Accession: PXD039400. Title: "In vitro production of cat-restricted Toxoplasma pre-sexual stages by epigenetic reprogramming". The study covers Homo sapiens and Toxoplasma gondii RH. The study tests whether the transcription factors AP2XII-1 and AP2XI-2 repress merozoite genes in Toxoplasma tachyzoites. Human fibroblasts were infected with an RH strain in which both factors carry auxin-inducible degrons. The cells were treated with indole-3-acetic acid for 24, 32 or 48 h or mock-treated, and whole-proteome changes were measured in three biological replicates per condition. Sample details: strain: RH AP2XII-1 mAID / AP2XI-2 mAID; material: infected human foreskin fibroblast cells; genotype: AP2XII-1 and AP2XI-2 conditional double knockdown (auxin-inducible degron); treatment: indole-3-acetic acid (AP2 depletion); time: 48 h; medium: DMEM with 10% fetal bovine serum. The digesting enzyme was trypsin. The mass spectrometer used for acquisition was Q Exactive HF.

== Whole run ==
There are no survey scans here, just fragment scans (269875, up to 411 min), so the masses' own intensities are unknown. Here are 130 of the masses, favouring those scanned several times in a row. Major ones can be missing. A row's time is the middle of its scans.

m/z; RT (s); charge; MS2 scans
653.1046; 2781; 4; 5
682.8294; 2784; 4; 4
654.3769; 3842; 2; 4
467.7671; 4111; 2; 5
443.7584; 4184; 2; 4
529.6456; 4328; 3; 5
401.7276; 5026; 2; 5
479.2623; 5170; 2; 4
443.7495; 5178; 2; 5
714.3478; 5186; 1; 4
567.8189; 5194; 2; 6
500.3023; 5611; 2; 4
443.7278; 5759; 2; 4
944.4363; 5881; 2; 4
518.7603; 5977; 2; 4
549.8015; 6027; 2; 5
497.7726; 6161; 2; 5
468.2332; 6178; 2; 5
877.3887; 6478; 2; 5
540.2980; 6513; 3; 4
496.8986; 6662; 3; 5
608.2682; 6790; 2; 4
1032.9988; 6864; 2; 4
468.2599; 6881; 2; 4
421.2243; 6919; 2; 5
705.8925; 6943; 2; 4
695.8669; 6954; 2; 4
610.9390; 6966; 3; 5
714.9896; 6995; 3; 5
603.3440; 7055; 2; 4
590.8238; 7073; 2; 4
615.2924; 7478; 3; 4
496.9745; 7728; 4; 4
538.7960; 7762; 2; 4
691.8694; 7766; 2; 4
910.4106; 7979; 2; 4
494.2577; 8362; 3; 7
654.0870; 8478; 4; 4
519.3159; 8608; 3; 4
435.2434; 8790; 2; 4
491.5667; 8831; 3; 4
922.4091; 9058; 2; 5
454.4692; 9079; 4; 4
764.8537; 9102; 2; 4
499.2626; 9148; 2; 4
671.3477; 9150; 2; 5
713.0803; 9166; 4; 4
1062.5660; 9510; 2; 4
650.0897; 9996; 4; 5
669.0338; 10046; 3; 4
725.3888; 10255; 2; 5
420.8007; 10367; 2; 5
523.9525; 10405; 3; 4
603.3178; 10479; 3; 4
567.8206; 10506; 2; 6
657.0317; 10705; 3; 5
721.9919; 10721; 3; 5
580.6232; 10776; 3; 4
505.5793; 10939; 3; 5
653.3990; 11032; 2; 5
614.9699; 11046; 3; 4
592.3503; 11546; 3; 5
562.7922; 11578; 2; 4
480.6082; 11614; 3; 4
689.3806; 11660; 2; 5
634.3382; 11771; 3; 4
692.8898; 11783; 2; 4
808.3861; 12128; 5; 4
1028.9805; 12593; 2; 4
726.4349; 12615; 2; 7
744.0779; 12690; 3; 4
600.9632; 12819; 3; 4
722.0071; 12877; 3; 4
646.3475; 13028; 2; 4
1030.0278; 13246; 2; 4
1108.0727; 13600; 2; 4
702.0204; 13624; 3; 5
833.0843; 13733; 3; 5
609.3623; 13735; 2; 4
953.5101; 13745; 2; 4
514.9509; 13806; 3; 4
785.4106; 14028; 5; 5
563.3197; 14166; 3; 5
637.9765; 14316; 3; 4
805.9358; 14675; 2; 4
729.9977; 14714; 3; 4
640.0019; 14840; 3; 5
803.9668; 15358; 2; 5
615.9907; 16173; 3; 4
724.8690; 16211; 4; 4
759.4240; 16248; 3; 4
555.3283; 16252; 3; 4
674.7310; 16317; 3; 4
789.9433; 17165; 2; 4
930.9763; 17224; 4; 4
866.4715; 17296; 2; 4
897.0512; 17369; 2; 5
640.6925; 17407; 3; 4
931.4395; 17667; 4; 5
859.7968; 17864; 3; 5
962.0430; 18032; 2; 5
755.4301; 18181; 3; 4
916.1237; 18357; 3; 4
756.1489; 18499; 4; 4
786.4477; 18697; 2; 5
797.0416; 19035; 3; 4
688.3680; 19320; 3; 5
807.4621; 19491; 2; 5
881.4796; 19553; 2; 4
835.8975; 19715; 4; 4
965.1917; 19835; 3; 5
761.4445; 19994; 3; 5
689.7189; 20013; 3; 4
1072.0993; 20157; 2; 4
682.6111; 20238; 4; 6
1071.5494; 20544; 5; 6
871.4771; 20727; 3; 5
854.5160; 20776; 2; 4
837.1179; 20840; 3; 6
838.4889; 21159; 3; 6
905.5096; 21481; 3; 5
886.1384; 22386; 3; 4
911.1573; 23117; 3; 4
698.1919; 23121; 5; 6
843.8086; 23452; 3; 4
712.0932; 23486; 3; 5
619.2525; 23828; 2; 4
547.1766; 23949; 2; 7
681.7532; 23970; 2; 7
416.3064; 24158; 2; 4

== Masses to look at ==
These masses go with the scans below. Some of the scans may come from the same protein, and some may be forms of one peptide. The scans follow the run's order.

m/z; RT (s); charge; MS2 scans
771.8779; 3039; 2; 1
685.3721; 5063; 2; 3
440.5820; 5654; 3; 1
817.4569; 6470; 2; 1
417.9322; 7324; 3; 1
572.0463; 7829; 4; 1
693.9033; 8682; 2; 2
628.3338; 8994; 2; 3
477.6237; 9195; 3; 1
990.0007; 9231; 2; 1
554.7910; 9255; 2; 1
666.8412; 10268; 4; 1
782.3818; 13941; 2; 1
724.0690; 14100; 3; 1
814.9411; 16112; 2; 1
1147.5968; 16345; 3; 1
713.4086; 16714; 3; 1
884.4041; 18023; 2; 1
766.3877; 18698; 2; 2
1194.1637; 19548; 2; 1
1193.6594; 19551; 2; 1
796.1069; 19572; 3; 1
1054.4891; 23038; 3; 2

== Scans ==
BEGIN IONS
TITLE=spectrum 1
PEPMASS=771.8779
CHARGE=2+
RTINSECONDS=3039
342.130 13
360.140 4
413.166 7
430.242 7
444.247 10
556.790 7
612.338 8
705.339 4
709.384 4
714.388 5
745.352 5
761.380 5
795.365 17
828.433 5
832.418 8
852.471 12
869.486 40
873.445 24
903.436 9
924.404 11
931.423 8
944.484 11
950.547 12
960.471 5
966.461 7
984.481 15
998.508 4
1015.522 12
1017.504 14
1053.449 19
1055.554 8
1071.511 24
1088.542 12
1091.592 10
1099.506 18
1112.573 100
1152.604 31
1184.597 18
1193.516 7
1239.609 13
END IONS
Assignments: 430.24 -> y4+, 869.49 -> y8+, 1055.55 -> y10+, 1152.60 -> y11+
Possible sequences:
- DTSSPGEPQTLPTGR - fairly high, 90%
Protein: Uncharacterized protein (BN1205_054670, V4Z7H5, Toxoplasma gondii)

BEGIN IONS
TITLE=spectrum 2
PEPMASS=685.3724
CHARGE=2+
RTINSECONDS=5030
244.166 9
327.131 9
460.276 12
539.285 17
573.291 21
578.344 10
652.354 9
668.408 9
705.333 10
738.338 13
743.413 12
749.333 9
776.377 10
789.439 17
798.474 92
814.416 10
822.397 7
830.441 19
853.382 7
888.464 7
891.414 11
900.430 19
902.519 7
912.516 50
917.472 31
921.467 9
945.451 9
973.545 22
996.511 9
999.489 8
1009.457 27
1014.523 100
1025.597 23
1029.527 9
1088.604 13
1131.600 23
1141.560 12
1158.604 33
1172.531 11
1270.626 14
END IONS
Assignments: 573.29 -> y5+, 743.41 -> y7+, 830.44 -> y8+, 917.47 -> y9+, 1014.52 -> y10+, 900.43 -> y9-NH3+, 996.51 -> y10-H2O+, 539.29 -> internal-PSSGIP
Possible sequences:
- ELLPSSGIPTEAR - fairly high, 90%
Protein: Uncharacterized protein (BN1205_054670, V4Z7H5, Toxoplasma gondii)
Apparently also in the isolation window: EGSALNPQIAELK, 2+, precursor 685.37. Ions: 460.28 -> y4+, 798.47 -> y7+, 912.52 -> y8+, 1025.60 -> y9+

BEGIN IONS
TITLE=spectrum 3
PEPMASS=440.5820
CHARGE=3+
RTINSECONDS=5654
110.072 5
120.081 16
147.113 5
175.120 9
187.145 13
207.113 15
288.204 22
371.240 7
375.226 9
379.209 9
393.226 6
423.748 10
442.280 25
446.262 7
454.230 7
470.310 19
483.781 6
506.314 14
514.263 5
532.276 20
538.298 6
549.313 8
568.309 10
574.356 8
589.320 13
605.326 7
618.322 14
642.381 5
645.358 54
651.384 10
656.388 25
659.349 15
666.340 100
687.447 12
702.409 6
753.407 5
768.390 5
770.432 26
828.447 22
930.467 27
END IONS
Assignments: 147.11 -> y1+, 375.23 -> y3+, 589.32 -> y5+, 702.41 -> y6+, 618.32 -> b5+, 454.23 -> b4-NH3+, 120.08 -> imm(F)
Possible sequences:
- KNEVFLDVVEK - fairly high, 90%
Protein: Mu1 adaptin (BN1205_083530, A0A0F7V451, Toxoplasma gondii)

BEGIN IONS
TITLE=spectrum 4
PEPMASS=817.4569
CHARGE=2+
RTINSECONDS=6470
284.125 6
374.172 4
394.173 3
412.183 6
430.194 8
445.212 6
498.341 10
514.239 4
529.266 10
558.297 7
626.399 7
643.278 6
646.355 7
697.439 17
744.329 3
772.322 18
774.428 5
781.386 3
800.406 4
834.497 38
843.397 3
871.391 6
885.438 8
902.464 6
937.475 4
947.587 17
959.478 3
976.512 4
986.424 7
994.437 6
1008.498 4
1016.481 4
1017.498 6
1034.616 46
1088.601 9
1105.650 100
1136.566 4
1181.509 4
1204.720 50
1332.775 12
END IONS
Assignments: 498.34 -> y4+, 626.40 -> y5+, 697.44 -> y6+, 834.50 -> y7+, 947.59 -> y8+, 1034.62 -> y9+, 1105.65 -> y10+, 1204.72 -> y11+, 1332.78 -> y12+, 430.19 -> b4+, 529.27 -> b5+, 937.48 -> b9+, 1136.57 -> b11+, 284.13 -> b3-H2O+, 412.18 -> b4-H2O+
Possible sequences:
- (ac)-ASTQVASLHAQPLLR - high, 99%
Protein: Acetyil CoA acetyltransferase/thiolase,putative (BN1205_042320, B9Q2W7, Toxoplasma gondii)
Apparently also in the isolation window: NRQDEEVDEDDMLRLEEEDQQEQTLR, 4+, precursor 816.37. Ions: 514.24 -> b4+, 643.28 -> b5+, 646.36 -> y5+, 772.32 -> b6+, 871.39 -> b7+, 986.42 -> b8+, 1017.50 -> y8+

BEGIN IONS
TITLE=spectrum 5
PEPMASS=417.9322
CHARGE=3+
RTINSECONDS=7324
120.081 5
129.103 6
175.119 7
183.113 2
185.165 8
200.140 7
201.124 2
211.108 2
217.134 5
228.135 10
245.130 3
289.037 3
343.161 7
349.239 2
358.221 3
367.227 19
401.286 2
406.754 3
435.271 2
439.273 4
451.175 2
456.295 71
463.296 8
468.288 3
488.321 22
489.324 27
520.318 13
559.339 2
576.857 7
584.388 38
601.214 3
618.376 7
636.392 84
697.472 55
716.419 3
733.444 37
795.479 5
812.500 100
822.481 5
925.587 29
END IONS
Assignments: 175.12 -> y1+, 456.30 -> y4+, 584.39 -> y5+, 697.47 -> y6+, 349.24 -> y6++, 812.50 -> y7+, 406.75 -> y7++, 925.59 -> y8+, 463.30 -> y8++, 520.32 -> y9++, 576.86 -> y10++, 795.48 -> y7-NH3+, 185.17 -> a2+, 200.14 -> internal-LN-CO, 228.14 -> internal-LN, 343.16 -> internal-NLD
Possible sequences:
- VLNLDIKPLAR - high, 99%
Protein: Acetyil CoA acetyltransferase/thiolase,putative (BN1205_042320, B9Q2W7, Toxoplasma gondii)

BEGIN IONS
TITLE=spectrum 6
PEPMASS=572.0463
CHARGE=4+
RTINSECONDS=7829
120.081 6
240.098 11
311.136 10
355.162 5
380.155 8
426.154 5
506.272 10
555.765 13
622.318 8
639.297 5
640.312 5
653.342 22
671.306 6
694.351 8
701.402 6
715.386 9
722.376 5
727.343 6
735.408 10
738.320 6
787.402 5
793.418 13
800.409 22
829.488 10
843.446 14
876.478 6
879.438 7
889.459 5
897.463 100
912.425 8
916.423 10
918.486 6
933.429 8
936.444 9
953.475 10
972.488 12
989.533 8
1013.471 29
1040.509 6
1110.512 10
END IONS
Assignments: 916.42 -> y8+, 1013.47 -> y9+, 1110.51 -> y10+, 555.77 -> y10++, 879.44 -> b18++, 694.35 -> y13-H2O++, 120.08 -> imm(F)
Possible sequences:
- SVASGVEIHVPVPPDADSPHFK - low, 60%
- anything else - low, 40%
Protein: Mu1 adaptin (BN1205_083530, A0A0F7V451, Toxoplasma gondii), if the peptide is right
Apparently also in the isolation window: SC(cam)PFFFPSR, 2+, precursor 572.77. Ions: 506.27 -> y4+, 653.34 -> y5+, 800.41 -> y6+, 897.46 -> y7+

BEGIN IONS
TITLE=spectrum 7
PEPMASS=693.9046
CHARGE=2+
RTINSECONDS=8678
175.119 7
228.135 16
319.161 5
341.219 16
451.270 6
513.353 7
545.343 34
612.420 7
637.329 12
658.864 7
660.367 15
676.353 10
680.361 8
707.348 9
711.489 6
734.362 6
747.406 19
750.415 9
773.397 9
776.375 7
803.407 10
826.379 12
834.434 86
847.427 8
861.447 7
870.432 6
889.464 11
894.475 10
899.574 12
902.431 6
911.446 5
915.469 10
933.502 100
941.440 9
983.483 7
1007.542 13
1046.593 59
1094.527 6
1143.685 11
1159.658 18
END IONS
Assignments: 175.12 -> y1+, 545.34 -> y5+, 660.37 -> y6+, 747.41 -> y7+, 834.43 -> y8+, 933.50 -> y9+, 1046.59 -> y10+, 228.14 -> b2+, 341.22 -> b3+
Possible sequences:
- LNLLVSSN(deam)GTVLR - high, 99%
Protein: Mu1 adaptin (BN1205_083530, A0A0F7V451, Toxoplasma gondii)

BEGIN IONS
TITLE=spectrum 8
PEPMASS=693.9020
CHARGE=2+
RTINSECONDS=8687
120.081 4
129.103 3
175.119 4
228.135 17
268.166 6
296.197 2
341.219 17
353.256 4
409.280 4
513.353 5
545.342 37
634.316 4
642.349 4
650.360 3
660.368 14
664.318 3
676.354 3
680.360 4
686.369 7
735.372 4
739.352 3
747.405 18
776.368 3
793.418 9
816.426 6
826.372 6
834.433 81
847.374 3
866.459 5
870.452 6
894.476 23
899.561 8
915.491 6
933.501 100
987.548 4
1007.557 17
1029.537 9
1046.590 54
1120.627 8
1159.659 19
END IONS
The same precursor as scan 7 and at about the same time. Shared peaks include that scan's b3+, y1+, y5+, y6+, y7+, y8+, y9+ and y10+.
Assignments: 175.12 -> y1+, 545.34 -> y5+, 660.37 -> y6+, 747.41 -> y7+, 834.43 -> y8+, 933.50 -> y9+, 1046.59 -> y10+, 228.14 -> b2+, 341.22 -> b3+, 816.43 -> y8-H2O+, 915.49 -> y9-H2O+
Possible sequences:
- LNLLVSSN(deam)GTVLR - high, 99%
Protein: Mu1 adaptin (BN1205_083530, A0A0F7V451, Toxoplasma gondii)

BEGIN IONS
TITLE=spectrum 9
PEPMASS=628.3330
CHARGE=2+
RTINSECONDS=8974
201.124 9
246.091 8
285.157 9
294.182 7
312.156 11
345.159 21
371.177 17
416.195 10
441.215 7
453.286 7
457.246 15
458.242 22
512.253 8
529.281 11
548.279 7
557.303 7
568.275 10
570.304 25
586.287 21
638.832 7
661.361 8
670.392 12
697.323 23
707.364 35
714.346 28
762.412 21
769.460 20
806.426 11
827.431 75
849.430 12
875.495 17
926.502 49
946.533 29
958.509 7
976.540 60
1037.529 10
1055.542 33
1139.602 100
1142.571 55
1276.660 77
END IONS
Assignments: 294.18 -> y2+, 457.25 -> y3+, 586.29 -> y4+, 714.35 -> y5+, 827.43 -> y6+, 926.50 -> y7+, 1055.54 -> y8+, 1142.57 -> y9+, 201.12 -> b2+, 568.28 -> y4-H2O+, 697.32 -> y5-NH3+, 1037.53 -> y8-H2O+, 312.16 -> b3-H2O+
Possible sequences:
- LSEVLQEYFK - high, 99%
Protein: Mu1 adaptin (BN1205_083530, A0A0F7V451, Toxoplasma gondii)
Apparently also in the isolation window: LLAGLHHYGLVHTFFR, 3+, precursor 627.68. Ions: 570.30 -> y4+, 707.36 -> y5+, 976.54 -> y8+, 1139.60 -> y9+, 1276.66 -> y10+

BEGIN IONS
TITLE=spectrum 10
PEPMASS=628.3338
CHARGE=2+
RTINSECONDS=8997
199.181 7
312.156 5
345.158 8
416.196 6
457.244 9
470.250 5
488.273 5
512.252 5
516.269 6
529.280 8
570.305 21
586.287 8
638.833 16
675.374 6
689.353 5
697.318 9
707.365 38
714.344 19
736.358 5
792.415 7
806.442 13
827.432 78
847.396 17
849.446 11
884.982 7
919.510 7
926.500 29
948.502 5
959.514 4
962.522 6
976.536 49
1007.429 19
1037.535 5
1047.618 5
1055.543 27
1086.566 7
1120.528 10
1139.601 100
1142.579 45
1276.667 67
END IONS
Same precursor as scan 9 and at about the same time. Shared peaks include scan 9's y3+, y4+, y5+, y6+, y7+, y8+ and y9+.
Assignments: 457.24 -> y3+, 586.29 -> y4+, 714.34 -> y5+, 827.43 -> y6+, 926.50 -> y7+, 1055.54 -> y8+, 1142.58 -> y9+, 697.32 -> y5-NH3+, 1037.54 -> y8-H2O+, 312.16 -> b3-H2O+
Possible sequences:
- LSEVLQEYFK - high, 99%
Protein: Mu1 adaptin (BN1205_083530, A0A0F7V451, Toxoplasma gondii)

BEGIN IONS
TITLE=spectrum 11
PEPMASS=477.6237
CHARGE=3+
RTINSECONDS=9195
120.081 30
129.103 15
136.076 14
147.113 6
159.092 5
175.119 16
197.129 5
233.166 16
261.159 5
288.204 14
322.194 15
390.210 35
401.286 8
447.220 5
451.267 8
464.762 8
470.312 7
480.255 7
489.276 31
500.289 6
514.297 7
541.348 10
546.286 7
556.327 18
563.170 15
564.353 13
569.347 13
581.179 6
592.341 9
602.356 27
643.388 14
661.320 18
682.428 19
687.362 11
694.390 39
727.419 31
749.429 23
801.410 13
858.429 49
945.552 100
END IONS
Assignments: 175.12 -> y1+, 390.21 -> y4+, 489.28 -> y5+, 602.36 -> y6+, 749.43 -> y7+, 945.55 -> y9+, 261.16 -> b2+, 682.43 -> b6+, 464.76 -> y9-NH3++, 556.33 -> b10-NH3++, 233.17 -> a2+, 197.13 -> internal-PV, 569.35 -> internal-PKPVF, 120.08 -> imm(F)
Possible sequences:
- FLPKPVFLVSGAR - high, 99%
Protein: Acetyil CoA acetyltransferase/thiolase,putative (BN1205_042320, B9Q2W7, Toxoplasma gondii)

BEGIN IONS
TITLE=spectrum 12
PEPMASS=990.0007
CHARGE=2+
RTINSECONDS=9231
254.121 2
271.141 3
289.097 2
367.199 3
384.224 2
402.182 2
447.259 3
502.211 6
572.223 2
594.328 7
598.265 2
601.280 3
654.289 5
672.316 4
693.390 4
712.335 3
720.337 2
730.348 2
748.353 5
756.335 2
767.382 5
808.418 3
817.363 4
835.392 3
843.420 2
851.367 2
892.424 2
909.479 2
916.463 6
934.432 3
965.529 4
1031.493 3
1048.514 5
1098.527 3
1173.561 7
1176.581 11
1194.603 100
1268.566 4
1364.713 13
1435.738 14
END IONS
Assignments: 447.26 -> y4+, 594.33 -> y5+, 693.39 -> y6+, 808.42 -> y7+, 909.48 -> y8+, 1194.60 -> y11+, 1364.71 -> y13+, 1435.74 -> y14+, 271.14 -> b3+, 384.22 -> b4+, 672.32 -> b7+, 892.42 -> y8-NH3+, 1176.58 -> y11-H2O+, 367.20 -> b4-NH3+, 598.27 -> b6-NH3+, 767.38 -> b8-H2O+, 289.10 -> internal-C(cam)AG, 402.18 -> internal-LC(cam)AG, 601.28 -> internal-PSTTDV
Possible sequences:
- QAALC(cam)AGIPSTTDVFSVNK - high, 99%
Protein: Acetyil CoA acetyltransferase/thiolase,putative (BN1205_042320, B9Q2W7, Toxoplasma gondii)

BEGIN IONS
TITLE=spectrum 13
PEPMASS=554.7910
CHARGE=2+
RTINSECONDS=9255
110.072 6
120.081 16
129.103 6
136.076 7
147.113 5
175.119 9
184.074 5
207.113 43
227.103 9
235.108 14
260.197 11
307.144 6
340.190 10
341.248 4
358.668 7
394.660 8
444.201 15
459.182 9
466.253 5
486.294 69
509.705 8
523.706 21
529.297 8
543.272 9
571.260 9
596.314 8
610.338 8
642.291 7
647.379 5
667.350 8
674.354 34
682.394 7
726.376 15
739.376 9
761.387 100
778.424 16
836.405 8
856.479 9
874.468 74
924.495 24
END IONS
Assignments: 147.11 -> y1+, 260.20 -> y2+, 486.29 -> y4+, 674.35 -> y6+, 761.39 -> y7+, 874.47 -> y8+, 235.11 -> b2+, 129.10 -> y1-H2O+, 207.11 -> a2+, 227.10 -> internal-PE, 340.19 -> internal-PEL, 120.08 -> imm(F)
Possible sequences:
- SFLSGMPELK - high, 99%
Protein: Mu1 adaptin (BN1205_083530, A0A0F7V451, Toxoplasma gondii)

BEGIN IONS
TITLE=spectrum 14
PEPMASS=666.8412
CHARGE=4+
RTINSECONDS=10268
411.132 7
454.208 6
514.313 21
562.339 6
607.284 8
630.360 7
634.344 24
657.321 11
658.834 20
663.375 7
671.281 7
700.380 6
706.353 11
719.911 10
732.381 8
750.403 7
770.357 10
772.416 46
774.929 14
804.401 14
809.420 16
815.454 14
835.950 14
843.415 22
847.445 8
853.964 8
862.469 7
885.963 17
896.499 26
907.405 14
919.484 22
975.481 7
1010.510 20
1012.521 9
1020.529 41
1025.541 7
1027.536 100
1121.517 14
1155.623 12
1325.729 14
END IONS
Assignments: 732.38 -> y6+, 835.95 -> y15++, 657.32 -> y12-NH3++, 658.83 -> b12-H2O++
Possible sequences:
- NEAHQLSVDALRPPTAMTNAVSWR - low, 40%
- anything else - low, 60%
Protein: Mu1 adaptin (BN1205_083530, A0A0F7V451, Toxoplasma gondii), if the peptide is right
Apparently also in the isolation window: DLGM(ox)QIGLKPDNAWGIVR, 3+, precursor 667.02. Ions: 815.45 -> y7+, 1027.54 -> y9+, 1155.62 -> y10+, 1325.73 -> y12+

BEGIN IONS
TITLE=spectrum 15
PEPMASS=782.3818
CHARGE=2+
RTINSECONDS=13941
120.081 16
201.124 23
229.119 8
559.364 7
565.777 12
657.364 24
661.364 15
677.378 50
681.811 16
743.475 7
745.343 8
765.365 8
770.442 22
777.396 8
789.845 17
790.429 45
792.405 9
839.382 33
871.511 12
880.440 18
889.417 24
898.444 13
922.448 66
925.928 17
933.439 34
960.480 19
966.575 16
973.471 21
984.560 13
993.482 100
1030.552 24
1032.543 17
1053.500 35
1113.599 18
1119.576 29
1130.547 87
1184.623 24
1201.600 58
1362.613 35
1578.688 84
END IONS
Assignments: 657.36 -> y5+, 770.44 -> y6+, 1030.55 -> y8+, 1113.60 -> y9-CH4SO+, 120.08 -> imm(F)
Possible sequences:
- NSNAM(ox)M(ox)LLSFLYK - fairly high, 90%
Protein: Mu1 adaptin (BN1205_083530, A0A0F7V451, Toxoplasma gondii)

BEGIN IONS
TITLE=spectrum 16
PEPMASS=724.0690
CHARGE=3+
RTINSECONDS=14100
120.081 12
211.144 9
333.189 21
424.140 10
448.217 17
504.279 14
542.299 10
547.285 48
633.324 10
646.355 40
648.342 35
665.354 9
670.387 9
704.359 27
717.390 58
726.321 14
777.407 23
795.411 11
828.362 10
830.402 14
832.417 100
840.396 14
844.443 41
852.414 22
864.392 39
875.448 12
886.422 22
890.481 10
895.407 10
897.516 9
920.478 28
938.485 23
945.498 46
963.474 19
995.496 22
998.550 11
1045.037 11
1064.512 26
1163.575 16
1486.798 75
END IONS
Assignments: 333.19 -> y3+, 448.22 -> y4+, 547.29 -> y5+, 646.36 -> y6+, 717.39 -> y7+, 832.42 -> y8+, 945.50 -> y9+, 1163.58 -> y10+, 1486.80 -> y13+, 998.55 -> b18++, 211.14 -> internal-PL, 542.30 -> internal-PLIW(diox)
Possible sequences:
- LNTQVKPLIW(diox)IDAVVDTGR - fairly high, 90%
Protein: Mu1 adaptin (BN1205_083530, A0A0F7V451, Toxoplasma gondii)

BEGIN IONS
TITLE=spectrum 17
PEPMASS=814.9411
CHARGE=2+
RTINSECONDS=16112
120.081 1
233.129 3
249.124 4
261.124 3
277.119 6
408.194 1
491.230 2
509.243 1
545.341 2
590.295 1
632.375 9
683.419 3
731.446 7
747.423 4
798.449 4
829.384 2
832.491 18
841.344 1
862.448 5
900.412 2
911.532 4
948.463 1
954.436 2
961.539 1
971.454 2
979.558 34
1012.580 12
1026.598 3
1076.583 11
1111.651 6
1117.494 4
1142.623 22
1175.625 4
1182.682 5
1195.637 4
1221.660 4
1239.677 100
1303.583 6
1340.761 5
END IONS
Assignments: 545.34 -> y5+, 632.38 -> y6+, 731.45 -> y7+, 832.49 -> y8+, 979.56 -> y9+, 1142.62 -> y10+, 1239.68 -> y11+, 277.12 -> b2+, 1221.66 -> y11-H2O+, 249.12 -> a2+, 233.13 -> internal-PY-CO, 261.12 -> internal-PY, 408.19 -> internal-PYF, 509.24 -> internal-PYFT, 120.08 -> imm(F)
Possible sequences:
- FEIPYFTVSGITVR - high, 99%
Protein: Mu1 adaptin (BN1205_083530, A0A0F7V451, Toxoplasma gondii)

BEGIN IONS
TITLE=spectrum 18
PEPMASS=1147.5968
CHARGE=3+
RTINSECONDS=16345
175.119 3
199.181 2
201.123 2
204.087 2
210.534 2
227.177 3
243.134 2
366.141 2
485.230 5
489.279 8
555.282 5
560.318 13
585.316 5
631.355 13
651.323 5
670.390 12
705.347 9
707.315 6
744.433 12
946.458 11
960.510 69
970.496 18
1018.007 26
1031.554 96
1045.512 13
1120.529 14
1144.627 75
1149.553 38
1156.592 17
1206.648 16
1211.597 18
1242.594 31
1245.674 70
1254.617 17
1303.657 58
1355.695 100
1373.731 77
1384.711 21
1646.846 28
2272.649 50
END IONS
Assignments: 175.12 -> y1+, 489.28 -> y5+, 560.32 -> y6+, 631.36 -> y7+, 744.43 -> y8+, 960.51 -> y10+, 1031.55 -> y11+, 1144.63 -> y12+, 1245.67 -> y13+, 1373.73 -> y14+, 227.18 -> b2+, 1242.59 -> b11+, 1355.70 -> b12+, 199.18 -> a2+, 243.13 -> internal-LE
Possible sequences:
- LLEATENEEGRLPSAAGTGAVQTLASELAAGSGLR with an M+1 precursor - fairly high, 90%
Protein: Uncharacterized protein (BN1205_054670, V4Z7H5, Toxoplasma gondii)

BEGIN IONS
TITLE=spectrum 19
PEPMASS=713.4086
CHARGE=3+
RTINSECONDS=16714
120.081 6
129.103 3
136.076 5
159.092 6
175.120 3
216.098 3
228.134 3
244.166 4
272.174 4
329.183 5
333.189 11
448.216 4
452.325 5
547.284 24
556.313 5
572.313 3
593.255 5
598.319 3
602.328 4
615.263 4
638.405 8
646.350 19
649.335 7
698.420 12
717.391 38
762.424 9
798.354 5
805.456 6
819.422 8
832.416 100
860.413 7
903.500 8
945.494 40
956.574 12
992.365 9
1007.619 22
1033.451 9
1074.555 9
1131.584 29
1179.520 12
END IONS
Against scan 16, the neutral mass is about 31.98 Da lighter. Shared peaks include scan 16's y3+, y4+, y5+, y6+, y7+, y8+ and y9+. Moved by the same mass: scan 16's y10+ to 1131.58.
Assignments: 175.12 -> y1+, 333.19 -> y3+, 448.22 -> y4+, 547.28 -> y5+, 646.35 -> y6+, 717.39 -> y7+, 832.42 -> y8+, 945.49 -> y9+, 1131.58 -> y10+, 228.13 -> b2+, 329.18 -> b3+, 556.31 -> b5+, 1007.62 -> b9+, 903.50 -> b16++, 216.10 -> y4-NH3++, 452.33 -> internal-KPLI, 159.09 -> imm(W)
Possible sequences:
- LNTQVKPLIWIDAVVDTGR - high, 99%
Protein: Mu1 adaptin (BN1205_083530, A0A0F7V451, Toxoplasma gondii)

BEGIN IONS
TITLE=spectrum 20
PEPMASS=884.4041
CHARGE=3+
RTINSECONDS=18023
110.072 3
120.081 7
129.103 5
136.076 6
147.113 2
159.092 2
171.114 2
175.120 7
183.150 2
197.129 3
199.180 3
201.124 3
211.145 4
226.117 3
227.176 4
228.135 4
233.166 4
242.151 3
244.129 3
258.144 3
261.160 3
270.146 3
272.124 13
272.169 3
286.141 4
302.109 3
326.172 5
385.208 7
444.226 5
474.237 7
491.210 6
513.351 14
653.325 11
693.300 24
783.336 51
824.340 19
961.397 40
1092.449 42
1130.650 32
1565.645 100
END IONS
Assignments: 175.12 -> y1+, 693.30 -> y6+, 824.34 -> y7+, 961.40 -> y8+, 1092.45 -> y9+, 783.34 -> y13++, 272.12 -> b3+, 385.21 -> b4+, 244.13 -> a3+, 171.11 -> internal-GL, 199.18 -> internal-LL-CO, 227.18 -> internal-LL, 286.14 -> internal-LDG, 474.24 -> internal-PYNV, 110.07 -> imm(H), 136.08 -> imm(Y), 159.09 -> imm(W)
Possible sequences:
- DGVLLDGLWDPYNVMHMGAC(cam)TER with an M+2 precursor - fairly high, 90%
Protein: Acetyil CoA acetyltransferase/thiolase,putative (BN1205_042320, B9Q2W7, Toxoplasma gondii)

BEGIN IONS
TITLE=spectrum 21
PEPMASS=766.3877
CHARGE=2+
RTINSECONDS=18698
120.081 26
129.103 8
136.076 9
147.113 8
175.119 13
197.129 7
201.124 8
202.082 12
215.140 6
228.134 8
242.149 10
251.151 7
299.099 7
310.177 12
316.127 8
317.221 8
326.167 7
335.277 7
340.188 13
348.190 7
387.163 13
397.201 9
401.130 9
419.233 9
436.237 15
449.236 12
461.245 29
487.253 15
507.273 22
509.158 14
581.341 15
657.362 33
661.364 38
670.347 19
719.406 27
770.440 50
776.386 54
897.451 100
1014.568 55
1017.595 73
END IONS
Assignments: 147.11 -> y1+, 310.18 -> y2+, 657.36 -> y5+, 770.44 -> y6+, 1014.57 -> y8+, 202.08 -> b2+, 316.13 -> b3+, 387.16 -> b4+, 129.10 -> y1-H2O+, 299.10 -> b3-NH3+, 348.19 -> internal-LSF, 120.08 -> imm(F), 136.08 -> imm(Y)
Possible sequences:
- NSNAMMLLSFLYK - high, 99%
Protein: Mu1 adaptin (BN1205_083530, A0A0F7V451, Toxoplasma gondii)

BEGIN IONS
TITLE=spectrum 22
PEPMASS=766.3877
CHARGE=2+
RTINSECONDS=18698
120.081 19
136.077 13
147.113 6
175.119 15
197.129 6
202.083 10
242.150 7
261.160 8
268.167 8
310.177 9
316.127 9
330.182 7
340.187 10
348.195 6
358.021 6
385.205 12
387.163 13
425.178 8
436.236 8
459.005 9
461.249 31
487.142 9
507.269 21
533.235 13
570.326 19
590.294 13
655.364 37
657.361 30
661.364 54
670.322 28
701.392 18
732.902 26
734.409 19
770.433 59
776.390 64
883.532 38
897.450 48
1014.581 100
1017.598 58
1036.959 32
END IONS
The same precursor as scan 21 and at about the same time. The peaks in common include scan 21's b2+, b3+, b4+, y1+, y2+, y5+ and y8+.
Assignments: 147.11 -> y1+, 310.18 -> y2+, 570.33 -> y4+, 657.36 -> y5+, 883.53 -> y7+, 1014.58 -> y8+, 202.08 -> b2+, 316.13 -> b3+, 387.16 -> b4+, 330.18 -> internal-LSF-H2O, 348.20 -> internal-LSF, 120.08 -> imm(F), 136.08 -> imm(Y)
Possible sequences:
- NSNAMMLLSFLYK - high, 99%
Protein: Mu1 adaptin (BN1205_083530, A0A0F7V451, Toxoplasma gondii)

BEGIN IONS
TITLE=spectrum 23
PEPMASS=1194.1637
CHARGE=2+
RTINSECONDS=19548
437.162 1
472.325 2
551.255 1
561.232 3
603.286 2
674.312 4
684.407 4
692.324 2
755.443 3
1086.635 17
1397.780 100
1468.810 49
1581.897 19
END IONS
Assignments: 472.33 -> y4+, 684.41 -> y6+, 755.44 -> y7+, 1086.64 -> y10+, 1397.78 -> y13+, 1468.81 -> y14+, 1581.90 -> y15+
Possible sequences:
- IISYADAALAPVDFALAPDLAIR with an M+1 precursor - fairly high, 90%
Protein: Acetyil CoA acetyltransferase/thiolase,putative (BN1205_042320, B9Q2W7, Toxoplasma gondii)

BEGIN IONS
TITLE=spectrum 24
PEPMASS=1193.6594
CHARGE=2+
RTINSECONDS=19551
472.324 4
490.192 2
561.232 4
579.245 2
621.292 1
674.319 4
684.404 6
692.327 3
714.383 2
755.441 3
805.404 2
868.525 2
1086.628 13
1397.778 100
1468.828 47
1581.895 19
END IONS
Assignments: 472.32 -> y4+, 684.40 -> y6+, 755.44 -> y7+, 868.53 -> y8+, 1086.63 -> y10+, 1397.78 -> y13+, 1468.83 -> y14+, 1581.90 -> y15+, 805.40 -> b8+
Possible sequences:
- IISYADAALAPVDFALAPDLAIR - fairly high, 90%
Protein: Acetyil CoA acetyltransferase/thiolase,putative (BN1205_042320, B9Q2W7, Toxoplasma gondii)

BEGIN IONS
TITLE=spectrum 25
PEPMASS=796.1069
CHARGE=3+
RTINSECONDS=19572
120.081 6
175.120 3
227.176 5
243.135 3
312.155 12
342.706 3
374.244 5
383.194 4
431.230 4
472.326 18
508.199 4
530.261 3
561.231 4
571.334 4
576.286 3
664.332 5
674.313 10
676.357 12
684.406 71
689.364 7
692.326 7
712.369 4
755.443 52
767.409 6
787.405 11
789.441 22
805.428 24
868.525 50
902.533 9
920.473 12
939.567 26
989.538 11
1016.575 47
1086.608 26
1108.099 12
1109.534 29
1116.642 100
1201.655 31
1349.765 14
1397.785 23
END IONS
Same neutral mass as scan 24, in a different charge state and at about the same time. Recurring here: that scan's y4+, y6+, y7+, y8+ and y13+.
Assignments: 175.12 -> y1+, 472.33 -> y4+, 684.41 -> y6+, 342.71 -> y6++, 755.44 -> y7+, 868.53 -> y8+, 939.57 -> y9+, 1201.66 -> y11+, 1397.79 -> y13+, 227.18 -> b2+, 989.54 -> b10+, 787.41 -> b8-H2O+, 312.16 -> internal-PVD, 383.19 -> internal-APVD, 530.26 -> internal-PVDFA, 120.08 -> imm(F)
Possible sequences:
- IISYADAALAPVDFALAPDLAIR - fairly high, 90%
Protein: Acetyil CoA acetyltransferase/thiolase,putative (BN1205_042320, B9Q2W7, Toxoplasma gondii)

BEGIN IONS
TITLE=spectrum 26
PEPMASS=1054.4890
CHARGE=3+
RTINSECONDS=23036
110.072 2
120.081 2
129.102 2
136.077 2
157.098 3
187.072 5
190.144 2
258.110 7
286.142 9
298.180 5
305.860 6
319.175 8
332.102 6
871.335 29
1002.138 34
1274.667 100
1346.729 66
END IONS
Assignments: 319.18 -> y3+, 1274.67 -> y11+, 157.10 -> b2+, 286.14 -> b3+, 129.10 -> a2+, 187.07 -> internal-GE, 258.11 -> internal-GEA, 110.07 -> imm(H), 120.08 -> imm(F)
Possible sequences:
- VGEAGETNDDFTC(cam)SPVHAVEDLLC(cam)LLGSR - low, 60%
- anything else - low, 40%
Protein: Uncharacterized protein (BN1205_054670, V4Z7H5, Toxoplasma gondii), if the peptide is right

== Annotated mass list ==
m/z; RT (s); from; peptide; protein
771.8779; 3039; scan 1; DTSSPGEPQTLPTGR; Uncharacterized protein (V4Z7H5)
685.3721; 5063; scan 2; ELLPSSGIPTEAR; Uncharacterized protein (V4Z7H5)
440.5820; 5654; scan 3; KNEVFLDVVEK; Mu1 adaptin (A0A0F7V451)
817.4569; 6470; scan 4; (ac)-ASTQVASLHAQPLLR; Acetyil CoA acetyltransferase/thiolase,putative (B9Q2W7)
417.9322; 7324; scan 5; VLNLDIKPLAR; Acetyil CoA acetyltransferase/thiolase,putative (B9Q2W7)
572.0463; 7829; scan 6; SVASGVEIHVPVPPDADSPHFK (uncertain); Mu1 adaptin (A0A0F7V451), if the peptide is right
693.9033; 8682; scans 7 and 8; LNLLVSSN(deam)GTVLR; Mu1 adaptin (A0A0F7V451)
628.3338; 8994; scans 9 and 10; LSEVLQEYFK; Mu1 adaptin (A0A0F7V451)
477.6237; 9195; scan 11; FLPKPVFLVSGAR; Acetyil CoA acetyltransferase/thiolase,putative (B9Q2W7)
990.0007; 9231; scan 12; QAALC(cam)AGIPSTTDVFSVNK; Acetyil CoA acetyltransferase/thiolase,putative (B9Q2W7)
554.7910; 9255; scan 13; SFLSGMPELK; Mu1 adaptin (A0A0F7V451)
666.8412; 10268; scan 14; NEAHQLSVDALRPPTAMTNAVSWR (only a guess); Mu1 adaptin (A0A0F7V451), if the peptide is right
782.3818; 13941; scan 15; NSNAM(ox)M(ox)LLSFLYK; Mu1 adaptin (A0A0F7V451)
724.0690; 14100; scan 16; LNTQVKPLIW(diox)IDAVVDTGR; Mu1 adaptin (A0A0F7V451)
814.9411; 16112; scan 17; FEIPYFTVSGITVR; Mu1 adaptin (A0A0F7V451)
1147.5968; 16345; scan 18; LLEATENEEGRLPSAAGTGAVQTLASELAAGSGLR with an M+1 precursor; Uncharacterized protein (V4Z7H5)
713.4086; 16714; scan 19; LNTQVKPLIWIDAVVDTGR; Mu1 adaptin (A0A0F7V451)
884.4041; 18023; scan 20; DGVLLDGLWDPYNVMHMGAC(cam)TER with an M+2 precursor; Acetyil CoA acetyltransferase/thiolase,putative (B9Q2W7)
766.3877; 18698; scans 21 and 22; NSNAMMLLSFLYK; Mu1 adaptin (A0A0F7V451)
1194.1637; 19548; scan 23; IISYADAALAPVDFALAPDLAIR with an M+1 precursor; Acetyil CoA acetyltransferase/thiolase,putative (B9Q2W7)
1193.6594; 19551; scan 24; IISYADAALAPVDFALAPDLAIR; Acetyil CoA acetyltransferase/thiolase,putative (B9Q2W7)
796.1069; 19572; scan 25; IISYADAALAPVDFALAPDLAIR; Acetyil CoA acetyltransferase/thiolase,putative (B9Q2W7)
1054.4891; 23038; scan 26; VGEAGETNDDFTC(cam)SPVHAVEDLLC(cam)LLGSR (uncertain); Uncharacterized protein (V4Z7H5), if the peptide is right

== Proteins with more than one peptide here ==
- Scans 1, 2 and 18: 3 peptides of Uncharacterized protein (BN1205_054670, V4Z7H5, Toxoplasma gondii). These scans cover residues 655-667, 835-849 and 1369-1403 of its 1547 residues. Scan 26 may belong here too.
- Scans 3, 7, 8, 9, 10, 13, 15, 16, 17, 19, 21 and 22: 7 peptides of Mu1 adaptin (BN1205_083530, A0A0F7V451, Toxoplasma gondii). These scans cover residues 76-98, 170-193, 204-213, 273-291 and 387-400 of its 430 residues. Scans 6 and 14 may belong here too.
- Scans 4, 5, 11, 12, 20, 23, 24 and 25: 6 peptides of Acetyil CoA acetyltransferase/thiolase,putative (BN1205_042320, B9Q2W7, Toxoplasma gondii). These scans cover residues 2-16, 18-30, 87-105, 161-183 and 287-320 of its 413 residues.